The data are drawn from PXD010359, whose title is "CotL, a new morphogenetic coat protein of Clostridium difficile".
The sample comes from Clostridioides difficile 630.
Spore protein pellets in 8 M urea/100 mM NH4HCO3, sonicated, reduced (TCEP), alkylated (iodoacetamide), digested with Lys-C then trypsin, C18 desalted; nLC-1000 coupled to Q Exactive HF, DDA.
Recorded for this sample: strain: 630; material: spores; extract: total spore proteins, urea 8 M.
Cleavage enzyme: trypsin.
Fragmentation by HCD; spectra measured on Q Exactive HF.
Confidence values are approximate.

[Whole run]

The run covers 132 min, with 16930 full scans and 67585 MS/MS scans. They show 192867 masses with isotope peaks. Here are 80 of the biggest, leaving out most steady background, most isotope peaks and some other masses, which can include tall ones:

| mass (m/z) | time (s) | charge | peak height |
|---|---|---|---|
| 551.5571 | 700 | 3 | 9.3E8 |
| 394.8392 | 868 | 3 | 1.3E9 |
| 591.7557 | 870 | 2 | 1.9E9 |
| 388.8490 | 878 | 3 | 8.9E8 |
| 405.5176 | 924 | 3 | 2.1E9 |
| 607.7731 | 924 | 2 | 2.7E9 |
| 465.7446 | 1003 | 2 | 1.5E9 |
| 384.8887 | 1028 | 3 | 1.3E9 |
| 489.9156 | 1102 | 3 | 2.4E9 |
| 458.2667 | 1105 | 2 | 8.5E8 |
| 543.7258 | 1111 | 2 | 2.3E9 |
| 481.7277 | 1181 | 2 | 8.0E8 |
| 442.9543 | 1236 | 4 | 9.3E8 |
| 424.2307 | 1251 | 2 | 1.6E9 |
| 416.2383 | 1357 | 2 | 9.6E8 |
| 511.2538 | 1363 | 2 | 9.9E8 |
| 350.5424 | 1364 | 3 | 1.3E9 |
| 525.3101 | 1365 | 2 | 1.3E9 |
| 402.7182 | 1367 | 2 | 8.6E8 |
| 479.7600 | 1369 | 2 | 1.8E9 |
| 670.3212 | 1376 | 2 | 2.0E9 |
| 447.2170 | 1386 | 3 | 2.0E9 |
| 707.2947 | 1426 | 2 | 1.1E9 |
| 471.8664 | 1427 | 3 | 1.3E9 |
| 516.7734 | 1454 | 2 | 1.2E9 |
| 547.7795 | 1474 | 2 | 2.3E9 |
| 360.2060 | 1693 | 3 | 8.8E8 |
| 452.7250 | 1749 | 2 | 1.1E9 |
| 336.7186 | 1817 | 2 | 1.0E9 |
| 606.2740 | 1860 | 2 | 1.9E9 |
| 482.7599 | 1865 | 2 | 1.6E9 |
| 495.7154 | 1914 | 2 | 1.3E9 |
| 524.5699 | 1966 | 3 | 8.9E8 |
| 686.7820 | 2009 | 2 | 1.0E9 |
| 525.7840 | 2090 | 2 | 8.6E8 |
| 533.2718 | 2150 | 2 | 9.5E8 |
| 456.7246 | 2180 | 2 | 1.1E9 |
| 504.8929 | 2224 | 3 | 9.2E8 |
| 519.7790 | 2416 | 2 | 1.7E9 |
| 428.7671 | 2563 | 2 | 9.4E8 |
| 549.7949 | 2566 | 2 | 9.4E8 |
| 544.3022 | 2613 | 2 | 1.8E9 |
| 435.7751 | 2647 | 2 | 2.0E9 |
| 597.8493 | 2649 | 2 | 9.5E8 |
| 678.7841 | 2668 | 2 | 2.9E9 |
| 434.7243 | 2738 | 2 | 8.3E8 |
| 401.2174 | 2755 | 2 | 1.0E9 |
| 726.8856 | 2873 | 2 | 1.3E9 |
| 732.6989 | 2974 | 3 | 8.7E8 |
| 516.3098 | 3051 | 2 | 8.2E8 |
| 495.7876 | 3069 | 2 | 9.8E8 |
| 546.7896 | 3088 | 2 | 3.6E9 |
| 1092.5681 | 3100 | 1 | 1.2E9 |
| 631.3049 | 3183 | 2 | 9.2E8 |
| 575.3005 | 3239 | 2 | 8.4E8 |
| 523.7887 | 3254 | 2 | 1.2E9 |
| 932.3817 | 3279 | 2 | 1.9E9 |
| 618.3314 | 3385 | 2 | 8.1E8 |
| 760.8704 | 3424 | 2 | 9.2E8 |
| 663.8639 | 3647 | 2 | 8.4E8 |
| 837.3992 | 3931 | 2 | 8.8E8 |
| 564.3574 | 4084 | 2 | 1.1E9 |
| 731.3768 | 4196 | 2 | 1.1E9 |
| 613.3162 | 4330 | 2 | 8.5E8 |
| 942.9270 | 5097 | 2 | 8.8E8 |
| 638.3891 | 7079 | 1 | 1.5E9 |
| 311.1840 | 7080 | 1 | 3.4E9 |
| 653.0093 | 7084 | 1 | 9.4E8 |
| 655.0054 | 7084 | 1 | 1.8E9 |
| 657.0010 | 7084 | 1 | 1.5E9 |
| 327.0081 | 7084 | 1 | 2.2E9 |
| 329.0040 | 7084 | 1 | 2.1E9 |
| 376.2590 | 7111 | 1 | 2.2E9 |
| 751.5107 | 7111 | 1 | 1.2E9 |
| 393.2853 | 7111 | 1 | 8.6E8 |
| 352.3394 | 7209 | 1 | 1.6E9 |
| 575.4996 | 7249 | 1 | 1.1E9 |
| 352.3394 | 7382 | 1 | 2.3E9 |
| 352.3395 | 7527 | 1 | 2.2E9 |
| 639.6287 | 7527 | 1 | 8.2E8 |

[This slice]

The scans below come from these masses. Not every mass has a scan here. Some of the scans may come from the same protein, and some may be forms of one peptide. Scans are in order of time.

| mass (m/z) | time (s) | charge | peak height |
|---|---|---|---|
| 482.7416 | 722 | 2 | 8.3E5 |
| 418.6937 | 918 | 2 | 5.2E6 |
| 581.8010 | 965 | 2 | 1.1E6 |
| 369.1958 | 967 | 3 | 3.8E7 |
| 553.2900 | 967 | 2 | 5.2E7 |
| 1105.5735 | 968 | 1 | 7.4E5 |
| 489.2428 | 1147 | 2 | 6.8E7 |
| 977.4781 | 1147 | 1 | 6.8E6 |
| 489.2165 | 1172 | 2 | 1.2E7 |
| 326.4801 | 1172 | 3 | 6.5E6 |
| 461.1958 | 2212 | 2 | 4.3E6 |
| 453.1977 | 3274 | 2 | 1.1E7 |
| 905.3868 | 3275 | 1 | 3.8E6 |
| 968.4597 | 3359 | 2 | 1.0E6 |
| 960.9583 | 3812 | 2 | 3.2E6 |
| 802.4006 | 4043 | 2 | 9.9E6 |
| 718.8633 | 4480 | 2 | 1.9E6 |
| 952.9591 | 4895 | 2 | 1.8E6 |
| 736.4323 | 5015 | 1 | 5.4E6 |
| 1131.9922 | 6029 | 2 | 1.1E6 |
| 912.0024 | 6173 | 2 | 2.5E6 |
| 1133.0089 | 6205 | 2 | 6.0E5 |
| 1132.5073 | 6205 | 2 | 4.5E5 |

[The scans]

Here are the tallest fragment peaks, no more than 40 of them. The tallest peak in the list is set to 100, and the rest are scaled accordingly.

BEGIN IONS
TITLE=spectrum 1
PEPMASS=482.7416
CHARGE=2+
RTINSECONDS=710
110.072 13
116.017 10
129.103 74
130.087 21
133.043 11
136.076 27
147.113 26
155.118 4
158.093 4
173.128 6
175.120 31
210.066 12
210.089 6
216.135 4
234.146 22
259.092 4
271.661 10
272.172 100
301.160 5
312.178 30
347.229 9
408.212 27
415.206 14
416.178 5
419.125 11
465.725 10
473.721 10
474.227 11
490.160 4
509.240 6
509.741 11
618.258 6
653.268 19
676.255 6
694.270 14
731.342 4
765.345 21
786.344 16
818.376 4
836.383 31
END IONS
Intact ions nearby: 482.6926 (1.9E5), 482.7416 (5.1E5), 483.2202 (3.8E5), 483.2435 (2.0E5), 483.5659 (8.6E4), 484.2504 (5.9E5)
Potential peptides:
  KAC[Carbamidomethyl]EELSK [0.99]
Protein: inorganic diphosphatase (ppaC, Q18D73)
Annotation: 147.113 is y1, 234.146 is y2, 347.229 is y3, 765.345 is y6, 836.383 is y7, 618.258 is b5, 731.342 is b6, 818.376 is b7, 129.103 is y1-H2O, 130.087 is y1-NH3, 216.135 is y2-H2O, 474.227 is precursor-NH3^2+, 419.125 is int(C[Carbamidomethyl]EE), 490.160 is int(AC[Carbamidomethyl]EE), 133.043 is immonium C(cam)

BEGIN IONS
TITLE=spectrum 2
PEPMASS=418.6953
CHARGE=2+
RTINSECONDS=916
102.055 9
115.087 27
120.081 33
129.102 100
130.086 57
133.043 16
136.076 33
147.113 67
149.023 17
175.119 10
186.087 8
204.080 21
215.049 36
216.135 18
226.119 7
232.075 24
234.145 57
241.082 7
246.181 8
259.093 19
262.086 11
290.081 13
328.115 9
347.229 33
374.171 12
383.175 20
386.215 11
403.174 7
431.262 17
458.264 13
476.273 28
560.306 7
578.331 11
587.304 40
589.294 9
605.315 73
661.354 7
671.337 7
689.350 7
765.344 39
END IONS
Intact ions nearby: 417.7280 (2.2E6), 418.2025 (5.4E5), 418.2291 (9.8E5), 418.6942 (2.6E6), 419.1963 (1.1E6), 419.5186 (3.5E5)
Against scan 1, the neutral mass is about 128.09 Da lighter. The peaks in common include that scan's y1, y2, y3 and y6.
Potential peptides:
  AC[Carbamidomethyl]EELSK [0.99]
Protein: inorganic diphosphatase (ppaC, Q18D73)
Annotation: 147.113 is y1, 234.145 is y2, 347.229 is y3, 476.273 is y4, 605.315 is y5, 765.344 is y6, 383.175 is y6^2+, 232.075 is b2, 129.102 is y1-H2O, 130.086 is y1-NH3, 216.135 is y2-H2O, 458.264 is y4-H2O, 587.304 is y5-H2O, 374.171 is y6-H2O^2+, 204.080 is a2, 241.082 is int(EE-H2O), 259.093 is int(EE), 262.086 is int(C[Carbamidomethyl]E-CO), 290.081 is int(C[Carbamidomethyl]E), 102.055 is immonium E, 133.043 is immonium C(cam)

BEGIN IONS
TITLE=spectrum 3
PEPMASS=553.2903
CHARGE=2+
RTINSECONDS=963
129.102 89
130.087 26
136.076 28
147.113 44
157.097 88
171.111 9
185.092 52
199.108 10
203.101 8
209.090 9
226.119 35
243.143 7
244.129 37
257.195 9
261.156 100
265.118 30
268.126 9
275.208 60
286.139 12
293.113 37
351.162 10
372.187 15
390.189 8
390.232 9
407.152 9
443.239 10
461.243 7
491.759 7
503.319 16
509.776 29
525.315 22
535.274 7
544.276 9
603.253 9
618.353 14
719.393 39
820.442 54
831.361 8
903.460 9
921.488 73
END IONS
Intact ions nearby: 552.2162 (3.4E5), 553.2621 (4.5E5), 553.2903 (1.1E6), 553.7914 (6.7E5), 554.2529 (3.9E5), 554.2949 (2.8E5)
Potential peptides:
  SPTTTDIDKK [0.99]
Protein: inorganic diphosphatase (ppaC, Q18D73)
Annotation: 147.113 is y1, 275.208 is y2, 390.232 is y3, 503.319 is y4, 618.353 is y5, 719.393 is y6, 820.442 is y7, 921.488 is y8, 461.243 is y8^2+, 509.776 is y9^2+, 185.092 is b2, 286.139 is b3, 603.253 is b6, 831.361 is b8, 129.102 is y1-H2O, 130.087 is y1-NH3, 257.195 is y2-H2O, 268.126 is b3-H2O, 157.097 is a2, 544.276 is precursor-H2O^2+, 171.111 is int(PT-CO), 199.108 is int(PT), 203.101 is int(TT), 244.129 is int(DK)

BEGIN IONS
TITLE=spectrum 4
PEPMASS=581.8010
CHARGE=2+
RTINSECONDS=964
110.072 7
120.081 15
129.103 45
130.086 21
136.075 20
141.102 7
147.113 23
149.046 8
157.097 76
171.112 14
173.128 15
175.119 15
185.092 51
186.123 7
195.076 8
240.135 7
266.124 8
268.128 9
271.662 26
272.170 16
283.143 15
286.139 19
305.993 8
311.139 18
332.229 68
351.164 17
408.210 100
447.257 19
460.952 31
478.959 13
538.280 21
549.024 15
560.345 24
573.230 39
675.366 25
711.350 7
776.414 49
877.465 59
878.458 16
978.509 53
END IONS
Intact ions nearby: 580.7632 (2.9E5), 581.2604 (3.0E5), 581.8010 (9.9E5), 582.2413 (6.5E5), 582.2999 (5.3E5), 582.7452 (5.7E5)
Relative to scan 3, the neutral mass is about 57.02 Da heavier. The peaks in common include scan 3's b2, b3 and y1. Moved by the same mass: that scan's y2 to 332.229, y3 to 447.257, y4 to 560.345, y5 to 675.366, y6 to 776.414.
Potential peptides:
  SPTTTDIDK[Carbamidomethyl]K [0.75]
  other [0.25]
Protein: inorganic diphosphatase (ppaC, Q18D73), if the peptide is right
Annotation: 147.113 is y1, 332.229 is y2, 447.257 is y3, 560.345 is y4, 675.366 is y5, 776.414 is y6, 877.465 is y7, 978.509 is y8, 538.280 is y9^2+, 185.092 is b2, 286.139 is b3, 129.103 is y1-H2O, 130.086 is y1-NH3, 268.128 is b3-H2O, 157.097 is a2

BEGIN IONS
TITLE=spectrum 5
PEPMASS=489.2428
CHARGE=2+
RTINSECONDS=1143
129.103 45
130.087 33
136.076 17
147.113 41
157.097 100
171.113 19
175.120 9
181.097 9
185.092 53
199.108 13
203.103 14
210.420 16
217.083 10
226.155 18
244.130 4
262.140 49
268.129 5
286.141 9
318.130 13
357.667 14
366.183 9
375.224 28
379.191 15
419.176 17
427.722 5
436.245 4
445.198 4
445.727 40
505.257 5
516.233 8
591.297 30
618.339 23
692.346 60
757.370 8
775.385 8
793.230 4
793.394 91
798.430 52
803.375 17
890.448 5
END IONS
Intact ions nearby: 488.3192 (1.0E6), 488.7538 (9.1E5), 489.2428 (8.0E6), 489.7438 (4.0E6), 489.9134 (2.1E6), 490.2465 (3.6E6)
Compared with scan 3, the neutral mass is about 128.10 Da lighter. The peaks in common include scan 3's b2, b3 and y1. Moved by the same mass: scan 3's y3 to 262.140 (y2 here), y4 to 375.224 (y3 here), y6 to 591.297 (y5 here), y7 to 692.346 (y6 here), y8 to 793.394 (y7 here).
Potential peptides:
  SPTTTDIDK [0.99]
Protein: inorganic diphosphatase (ppaC, Q18D73)
Annotation: 147.113 is y1, 262.140 is y2, 375.224 is y3, 591.297 is y5, 692.346 is y6, 793.394 is y7, 890.448 is y8, 445.727 is y8^2+, 185.092 is b2, 286.141 is b3, 129.103 is y1-H2O, 130.087 is y1-NH3, 244.130 is y2-H2O, 775.385 is y7-H2O, 268.129 is b3-H2O, 157.097 is a2, 171.113 is int(PT-CO), 181.097 is int(PT-H2O), 199.108 is int(PT), 203.103 is int(TT), 217.083 is int(TD), 318.130 is int(TTD), 419.176 is int(TTTD), 516.233 is int(PTTTD)

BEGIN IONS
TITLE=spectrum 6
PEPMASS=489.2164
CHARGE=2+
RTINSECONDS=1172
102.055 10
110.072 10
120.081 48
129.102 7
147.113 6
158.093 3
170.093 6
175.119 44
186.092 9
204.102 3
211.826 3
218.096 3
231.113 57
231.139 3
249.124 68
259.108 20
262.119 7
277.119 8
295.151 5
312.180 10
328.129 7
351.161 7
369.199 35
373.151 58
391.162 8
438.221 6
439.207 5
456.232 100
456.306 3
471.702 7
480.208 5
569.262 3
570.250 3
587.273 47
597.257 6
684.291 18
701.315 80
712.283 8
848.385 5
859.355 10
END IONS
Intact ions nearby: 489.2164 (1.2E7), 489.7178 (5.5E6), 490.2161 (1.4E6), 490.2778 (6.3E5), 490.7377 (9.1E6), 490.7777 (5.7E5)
Potential peptides:
  EFNMSGHR [0.99]
Protein: inorganic diphosphatase (ppaC, Q18D73)
Annotation: 175.119 is y1, 312.180 is y2, 369.199 is y3, 456.232 is y4, 587.273 is y5, 701.315 is y6, 351.161 is y6^2+, 848.385 is y7, 277.119 is b2, 391.162 is b3, 158.093 is y1-NH3, 295.151 is y2-NH3, 438.221 is y4-H2O, 439.207 is y4-NH3, 569.262 is y5-H2O, 570.250 is y5-NH3, 684.291 is y6-NH3, 259.108 is b2-H2O, 373.151 is b3-H2O, 102.055 is a1, 249.124 is a2, 480.208 is precursor-H2O^2+, 262.119 is int(FN), 110.072 is immonium H, 120.081 is immonium F

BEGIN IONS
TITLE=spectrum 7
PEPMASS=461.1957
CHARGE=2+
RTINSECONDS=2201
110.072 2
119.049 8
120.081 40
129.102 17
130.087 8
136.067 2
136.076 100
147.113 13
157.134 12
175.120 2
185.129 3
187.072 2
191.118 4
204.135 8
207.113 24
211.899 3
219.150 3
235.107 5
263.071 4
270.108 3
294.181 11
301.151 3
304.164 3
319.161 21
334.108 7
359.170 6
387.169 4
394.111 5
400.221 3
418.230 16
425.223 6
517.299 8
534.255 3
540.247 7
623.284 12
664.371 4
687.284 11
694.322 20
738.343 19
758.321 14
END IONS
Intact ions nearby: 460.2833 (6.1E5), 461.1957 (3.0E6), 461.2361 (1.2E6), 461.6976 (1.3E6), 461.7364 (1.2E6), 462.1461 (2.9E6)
Potential peptides:
  YAM[Oxidation]DMFK [0.99]
Protein: inorganic diphosphatase (ppaC, Q18D73)
Annotation: 147.113 is y1, 294.181 is y2, 425.223 is y3, 540.247 is y4, 687.284 is y5, 758.321 is y6, 235.107 is b2, 129.102 is y1-H2O, 130.087 is y1-NH3, 623.284 is y5-CH4SO, 694.322 is y6-CH4SO, 207.113 is a2, 263.071 is int(M[Oxidation]D), 334.108 is int(AM[Oxidation]D), 394.111 is int(M[Oxidation]DM), 120.081 is immonium F, 136.076 is immonium Y

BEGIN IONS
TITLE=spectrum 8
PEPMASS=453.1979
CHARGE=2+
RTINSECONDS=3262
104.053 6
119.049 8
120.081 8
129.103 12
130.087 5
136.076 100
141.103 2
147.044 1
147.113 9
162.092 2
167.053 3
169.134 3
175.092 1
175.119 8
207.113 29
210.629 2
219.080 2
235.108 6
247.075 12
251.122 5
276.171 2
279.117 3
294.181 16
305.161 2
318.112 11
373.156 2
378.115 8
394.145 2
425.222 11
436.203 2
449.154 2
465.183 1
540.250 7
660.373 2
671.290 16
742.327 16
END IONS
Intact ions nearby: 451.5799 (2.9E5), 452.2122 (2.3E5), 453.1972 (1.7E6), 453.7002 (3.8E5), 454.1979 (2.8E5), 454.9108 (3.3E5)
Compared with scan 7, the neutral mass is about 16.00 Da lighter. Recurring here: that scan's b2, y1, y2, y3 and y4. Shifted by that mass: that scan's y5 to 671.290, y6 to 742.327.
Potential peptides:
  YAMDMFK [0.99]
Protein: inorganic diphosphatase (ppaC, Q18D73)
Annotation: 147.113 is y1, 294.181 is y2, 425.222 is y3, 540.250 is y4, 671.290 is y5, 742.327 is y6, 235.108 is b2, 129.103 is y1-H2O, 130.087 is y1-NH3, 276.171 is y2-H2O, 207.113 is a2, 219.080 is int(MD-CO), 247.075 is int(MD), 251.122 is int(MF-CO), 279.117 is int(MF), 318.112 is int(AMD), 378.115 is int(MDM), 394.145 is int(DMF), 449.154 is int(AMDM), 104.053 is immonium M, 120.081 is immonium F, 136.076 is immonium Y

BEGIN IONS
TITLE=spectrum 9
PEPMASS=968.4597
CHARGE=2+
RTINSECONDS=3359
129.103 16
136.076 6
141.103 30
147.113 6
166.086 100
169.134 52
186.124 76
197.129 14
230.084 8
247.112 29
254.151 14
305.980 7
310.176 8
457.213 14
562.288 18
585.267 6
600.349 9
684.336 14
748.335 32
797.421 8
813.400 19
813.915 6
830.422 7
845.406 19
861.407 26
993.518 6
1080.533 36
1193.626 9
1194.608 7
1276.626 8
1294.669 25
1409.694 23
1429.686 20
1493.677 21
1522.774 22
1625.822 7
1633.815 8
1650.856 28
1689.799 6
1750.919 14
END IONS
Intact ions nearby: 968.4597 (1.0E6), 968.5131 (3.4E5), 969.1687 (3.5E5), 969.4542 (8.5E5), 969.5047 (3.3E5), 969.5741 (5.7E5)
Potential peptides:
  VM[Oxidation]PVGC[Carbamidomethyl]NSTIIYQM[Oxidation]YK [0.90]
Protein: inorganic diphosphatase (ppaC, Q18D73)
Annotation: 147.113 is y1, 310.176 is y2, 457.213 is y3, 585.267 is y4, 748.335 is y5, 861.407 is y6, 1276.626 is y10, 1493.677 is y12, 1689.799 is y14, 845.406 is y14^2+, 247.112 is b2, 129.103 is y1-H2O, 684.336 is y5-CH4SO, 797.421 is y6-CH4SO, 1429.686 is y12-CH4SO, 813.400 is y14-CH4SO^2+, 254.151 is int(PVG), 136.076 is immonium Y

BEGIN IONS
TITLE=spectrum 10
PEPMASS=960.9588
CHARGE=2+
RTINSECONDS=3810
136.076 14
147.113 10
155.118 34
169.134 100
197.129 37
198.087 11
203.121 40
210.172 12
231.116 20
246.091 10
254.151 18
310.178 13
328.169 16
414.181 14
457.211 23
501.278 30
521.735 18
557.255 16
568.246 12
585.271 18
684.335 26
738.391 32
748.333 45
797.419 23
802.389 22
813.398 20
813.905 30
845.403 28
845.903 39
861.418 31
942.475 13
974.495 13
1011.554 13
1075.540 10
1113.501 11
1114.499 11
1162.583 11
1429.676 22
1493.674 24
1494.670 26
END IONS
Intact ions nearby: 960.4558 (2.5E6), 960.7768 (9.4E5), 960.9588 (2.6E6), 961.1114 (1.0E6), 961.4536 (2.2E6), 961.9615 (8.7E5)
Potential peptides:
  VMPVGC[Carbamidomethyl]NSTIIYQM[Oxidation]YK picked at isotope +1 [0.99]
Protein: inorganic diphosphatase (ppaC, Q18D73)
Annotation: 147.113 is y1, 310.178 is y2, 457.211 is y3, 585.271 is y4, 748.333 is y5, 861.418 is y6, 974.495 is y7, 1075.540 is y8, 1162.583 is y9, 1493.674 is y12, 845.403 is y14^2+, 231.116 is b2, 328.169 is b3, 568.246 is y4-NH3, 684.335 is y5-CH4SO, 797.419 is y6-CH4SO, 1011.554 is y8-CH4SO, 1429.676 is y12-CH4SO, 203.121 is a2, 254.151 is int(PVG), 414.181 is int(PVGC[Carbamidomethyl]), 136.076 is immonium Y, 845.903 is y14^2+ isotope, 1494.670 is y12 isotope

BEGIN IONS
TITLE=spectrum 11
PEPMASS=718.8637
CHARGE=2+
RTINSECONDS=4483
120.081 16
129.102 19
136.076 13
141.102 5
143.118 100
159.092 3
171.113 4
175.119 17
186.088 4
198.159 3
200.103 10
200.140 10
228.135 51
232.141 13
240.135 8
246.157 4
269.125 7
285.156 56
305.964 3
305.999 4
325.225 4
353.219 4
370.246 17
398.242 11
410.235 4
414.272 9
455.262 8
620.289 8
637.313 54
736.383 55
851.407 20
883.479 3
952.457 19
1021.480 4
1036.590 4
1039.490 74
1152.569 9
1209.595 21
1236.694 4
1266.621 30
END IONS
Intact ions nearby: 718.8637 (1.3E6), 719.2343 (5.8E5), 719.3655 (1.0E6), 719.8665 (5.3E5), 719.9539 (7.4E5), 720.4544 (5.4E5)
Potential peptides:
  [Carbamidomethyl]-LGGISTDVPMSFR [0.85]
  other [0.15]
Protein: inorganic diphosphatase (ppaC, Q18D73)
Annotation: 175.119 is y1, 637.313 is y5, 736.383 is y6, 851.407 is y7, 952.457 is y8, 1039.490 is y9, 1152.569 is y10, 1209.595 is y11, 1266.621 is y12, 171.113 is b1, 228.135 is b2, 285.156 is b3, 398.242 is b4, 620.289 is y5-NH3, 1021.480 is y9-H2O, 143.118 is a1, 200.140 is a2, 370.246 is a4, 120.081 is immonium F

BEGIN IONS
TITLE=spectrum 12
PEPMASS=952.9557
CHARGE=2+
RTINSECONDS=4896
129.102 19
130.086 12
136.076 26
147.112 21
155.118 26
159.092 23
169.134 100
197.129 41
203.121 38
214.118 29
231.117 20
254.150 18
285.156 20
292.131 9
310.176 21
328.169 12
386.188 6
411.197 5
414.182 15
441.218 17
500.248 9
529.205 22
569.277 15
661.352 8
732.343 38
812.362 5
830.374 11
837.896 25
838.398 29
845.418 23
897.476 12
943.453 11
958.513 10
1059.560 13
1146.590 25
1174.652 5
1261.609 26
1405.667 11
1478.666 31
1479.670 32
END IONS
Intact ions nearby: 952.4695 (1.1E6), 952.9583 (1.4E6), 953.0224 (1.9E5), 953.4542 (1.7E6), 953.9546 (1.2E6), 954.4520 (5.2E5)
Potential peptides:
  VMPVGC[Carbamidomethyl]N[Deamidated]STIIYQMYK [0.99]
Protein: inorganic diphosphatase (ppaC, Q18D73)
Annotation: 147.112 is y1, 310.176 is y2, 441.218 is y3, 569.277 is y4, 732.343 is y5, 845.418 is y6, 958.513 is y7, 1059.560 is y8, 1146.590 is y9, 1261.609 is y10, 1478.666 is y12, 837.896 is y14^2+, 231.117 is b2, 328.169 is b3, 129.102 is y1-H2O, 130.086 is y1-NH3, 203.121 is a2, 169.134 is int(PV-CO), 197.129 is int(PV), 254.150 is int(PVG), 292.131 is int(YQ), 414.182 is int(PVGC[Carbamidomethyl]), 529.205 is int(PVGC[Carbamidomethyl]N[Deamidated]), 136.076 is immonium Y, 838.398 is y14^2+ isotope, 1479.670 is y12 isotope

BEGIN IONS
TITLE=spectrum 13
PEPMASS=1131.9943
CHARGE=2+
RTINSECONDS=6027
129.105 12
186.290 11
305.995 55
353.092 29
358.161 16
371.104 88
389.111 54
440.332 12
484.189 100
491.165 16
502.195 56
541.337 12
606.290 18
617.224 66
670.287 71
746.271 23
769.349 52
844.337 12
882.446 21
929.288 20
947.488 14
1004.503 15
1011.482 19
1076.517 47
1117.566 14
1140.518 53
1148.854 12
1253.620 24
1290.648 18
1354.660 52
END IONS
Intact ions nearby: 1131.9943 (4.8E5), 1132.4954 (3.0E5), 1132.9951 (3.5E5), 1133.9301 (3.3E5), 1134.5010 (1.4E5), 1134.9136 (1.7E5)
Potential peptides:
  C[Pyro-carbamidomethyl]GTSLDEYTIEEIVNM[Oxidation]DFK [0.70]
  other [0.30]
Protein: inorganic diphosphatase (ppaC, Q18D73), if the peptide is right
Annotation: 670.287 is y5, 769.349 is y6, 882.446 is y7, 1011.482 is y8, 1140.518 is y9, 1253.620 is y10, 1354.660 is y11, 389.111 is b4, 502.195 is b5, 617.224 is b6, 746.271 is b7, 606.290 is y5-CH4SO, 947.488 is y8-CH4SO, 371.104 is b4-H2O, 484.189 is b5-H2O, 358.161 is int(LDE)

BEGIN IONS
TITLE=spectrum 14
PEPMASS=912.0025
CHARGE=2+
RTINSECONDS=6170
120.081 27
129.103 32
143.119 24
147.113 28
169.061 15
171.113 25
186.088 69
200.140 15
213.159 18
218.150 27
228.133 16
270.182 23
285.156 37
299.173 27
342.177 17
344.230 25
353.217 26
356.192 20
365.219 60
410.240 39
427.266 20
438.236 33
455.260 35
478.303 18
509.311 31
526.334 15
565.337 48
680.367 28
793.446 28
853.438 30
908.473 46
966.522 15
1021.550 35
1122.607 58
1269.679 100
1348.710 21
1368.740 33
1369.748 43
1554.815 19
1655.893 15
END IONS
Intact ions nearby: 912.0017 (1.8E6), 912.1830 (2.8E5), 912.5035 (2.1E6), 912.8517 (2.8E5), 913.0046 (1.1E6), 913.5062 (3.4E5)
Potential peptides:
  VGIGQVFTLDIDSIFAK [0.99]
Protein: inorganic diphosphatase (ppaC, Q18D73)
Annotation: 147.113 is y1, 218.150 is y2, 365.219 is y3, 478.303 is y4, 565.337 is y5, 680.367 is y6, 793.446 is y7, 908.473 is y8, 1021.550 is y9, 1122.607 is y10, 1269.679 is y11, 1368.740 is y12, 270.182 is b3, 455.260 is b5, 200.140 is y2-H2O, 438.236 is b5-NH3, 129.103 is a2, 427.266 is a5, 143.119 is int(GI-CO), 171.113 is int(GI), 186.088 is int(GQ), 228.133 is int(QV), 285.156 is int(GQV), 299.173 is int(IGQ), 356.192 is int(GIGQ), 120.081 is immonium F, 1369.748 is y12 isotope
Likely also present: LVIATGADPIKPPIPGIDLPGVFFMR (3+), giving 213.159 is b2, 853.438 is y7, 966.522 is y8, 1348.710 is y12, 1655.893 is y15

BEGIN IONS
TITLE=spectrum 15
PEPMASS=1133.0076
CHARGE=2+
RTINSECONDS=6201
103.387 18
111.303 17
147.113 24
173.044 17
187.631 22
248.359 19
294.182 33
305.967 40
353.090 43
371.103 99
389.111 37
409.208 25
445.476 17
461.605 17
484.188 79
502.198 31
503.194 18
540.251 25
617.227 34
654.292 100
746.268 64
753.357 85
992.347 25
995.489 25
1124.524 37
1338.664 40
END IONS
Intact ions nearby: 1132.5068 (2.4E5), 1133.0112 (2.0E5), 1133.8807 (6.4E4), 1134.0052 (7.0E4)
Potential peptides:
  C[Carbamidomethyl]GTSLDEYTIEEIVNMDFK picked at isotope +1 [0.99]
Protein: inorganic diphosphatase (ppaC, Q18D73)
Annotation: 147.113 is y1, 294.182 is y2, 409.208 is y3, 540.251 is y4, 654.292 is y5, 753.357 is y6, 995.489 is y8, 1124.524 is y9, 1338.664 is y11

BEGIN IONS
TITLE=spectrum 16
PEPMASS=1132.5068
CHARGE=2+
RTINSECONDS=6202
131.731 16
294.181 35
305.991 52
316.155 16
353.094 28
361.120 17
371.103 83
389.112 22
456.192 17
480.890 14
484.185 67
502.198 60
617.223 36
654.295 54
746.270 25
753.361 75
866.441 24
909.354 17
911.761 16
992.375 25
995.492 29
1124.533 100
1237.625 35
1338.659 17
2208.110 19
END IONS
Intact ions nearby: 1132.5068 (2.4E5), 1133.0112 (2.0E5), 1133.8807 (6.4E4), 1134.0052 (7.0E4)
Potential peptides:
  C[Carbamidomethyl]GTSLDEYTIEEIVNMDFK [0.90]
Protein: inorganic diphosphatase (ppaC, Q18D73)
Annotation: 294.181 is y2, 654.295 is y5, 753.361 is y6, 866.441 is y7, 995.492 is y8, 1124.533 is y9, 1237.625 is y10, 1338.659 is y11, 361.120 is int(NMD)

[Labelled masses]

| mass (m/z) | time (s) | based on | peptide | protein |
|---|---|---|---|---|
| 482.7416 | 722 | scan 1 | KAC[Carbamidomethyl]EELSK | ppaC |
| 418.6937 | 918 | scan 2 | AC[Carbamidomethyl]EELSK | ppaC |
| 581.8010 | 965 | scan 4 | SPTTTDIDK[Carbamidomethyl]K (uncertain) | ppaC, if the peptide is right |
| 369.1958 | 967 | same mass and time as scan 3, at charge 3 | SPTTTDIDKK | ppaC |
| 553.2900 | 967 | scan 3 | SPTTTDIDKK | ppaC |
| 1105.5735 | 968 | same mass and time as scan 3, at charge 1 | SPTTTDIDKK | ppaC |
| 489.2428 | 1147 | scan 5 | SPTTTDIDK | ppaC |
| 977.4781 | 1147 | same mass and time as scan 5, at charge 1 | SPTTTDIDK | ppaC |
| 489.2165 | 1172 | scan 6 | EFNMSGHR | ppaC |
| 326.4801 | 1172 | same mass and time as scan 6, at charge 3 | EFNMSGHR | ppaC |
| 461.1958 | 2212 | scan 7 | YAM[Oxidation]DMFK | ppaC |
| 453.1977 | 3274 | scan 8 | YAMDMFK | ppaC |
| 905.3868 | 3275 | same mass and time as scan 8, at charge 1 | YAMDMFK | ppaC |
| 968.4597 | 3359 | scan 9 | VM[Oxidation]PVGC[Carbamidomethyl]NSTIIYQM[Oxidation]YK | ppaC |
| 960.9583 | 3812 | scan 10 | VMPVGC[Carbamidomethyl]NSTIIYQM[Oxidation]YK picked at isotope +1 | ppaC |
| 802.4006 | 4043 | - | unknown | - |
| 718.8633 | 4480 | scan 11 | [Carbamidomethyl]-LGGISTDVPMSFR | ppaC |
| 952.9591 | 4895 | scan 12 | VMPVGC[Carbamidomethyl]N[Deamidated]STIIYQMYK | ppaC |
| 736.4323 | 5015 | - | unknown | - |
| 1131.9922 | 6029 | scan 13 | C[Pyro-carbamidomethyl]GTSLDEYTIEEIVNM[Oxidation]DFK (uncertain) | ppaC, if the peptide is right |
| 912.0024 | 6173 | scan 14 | VGIGQVFTLDIDSIFAK | ppaC |
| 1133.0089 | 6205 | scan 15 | C[Carbamidomethyl]GTSLDEYTIEEIVNMDFK picked at isotope +1 | ppaC |
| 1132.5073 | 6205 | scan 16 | C[Carbamidomethyl]GTSLDEYTIEEIVNMDFK | ppaC |

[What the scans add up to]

- Scans 1, 2, 3, 5, 6, 7, 8, 9, 10, 11, 12, 14, 15 and 16: 10 peptides of inorganic diphosphatase (ppaC, Q18D73). These scans cover residues 327-355, 382-398 and 407-457 of its 532 residues. Scans 4 and 13 may belong here too.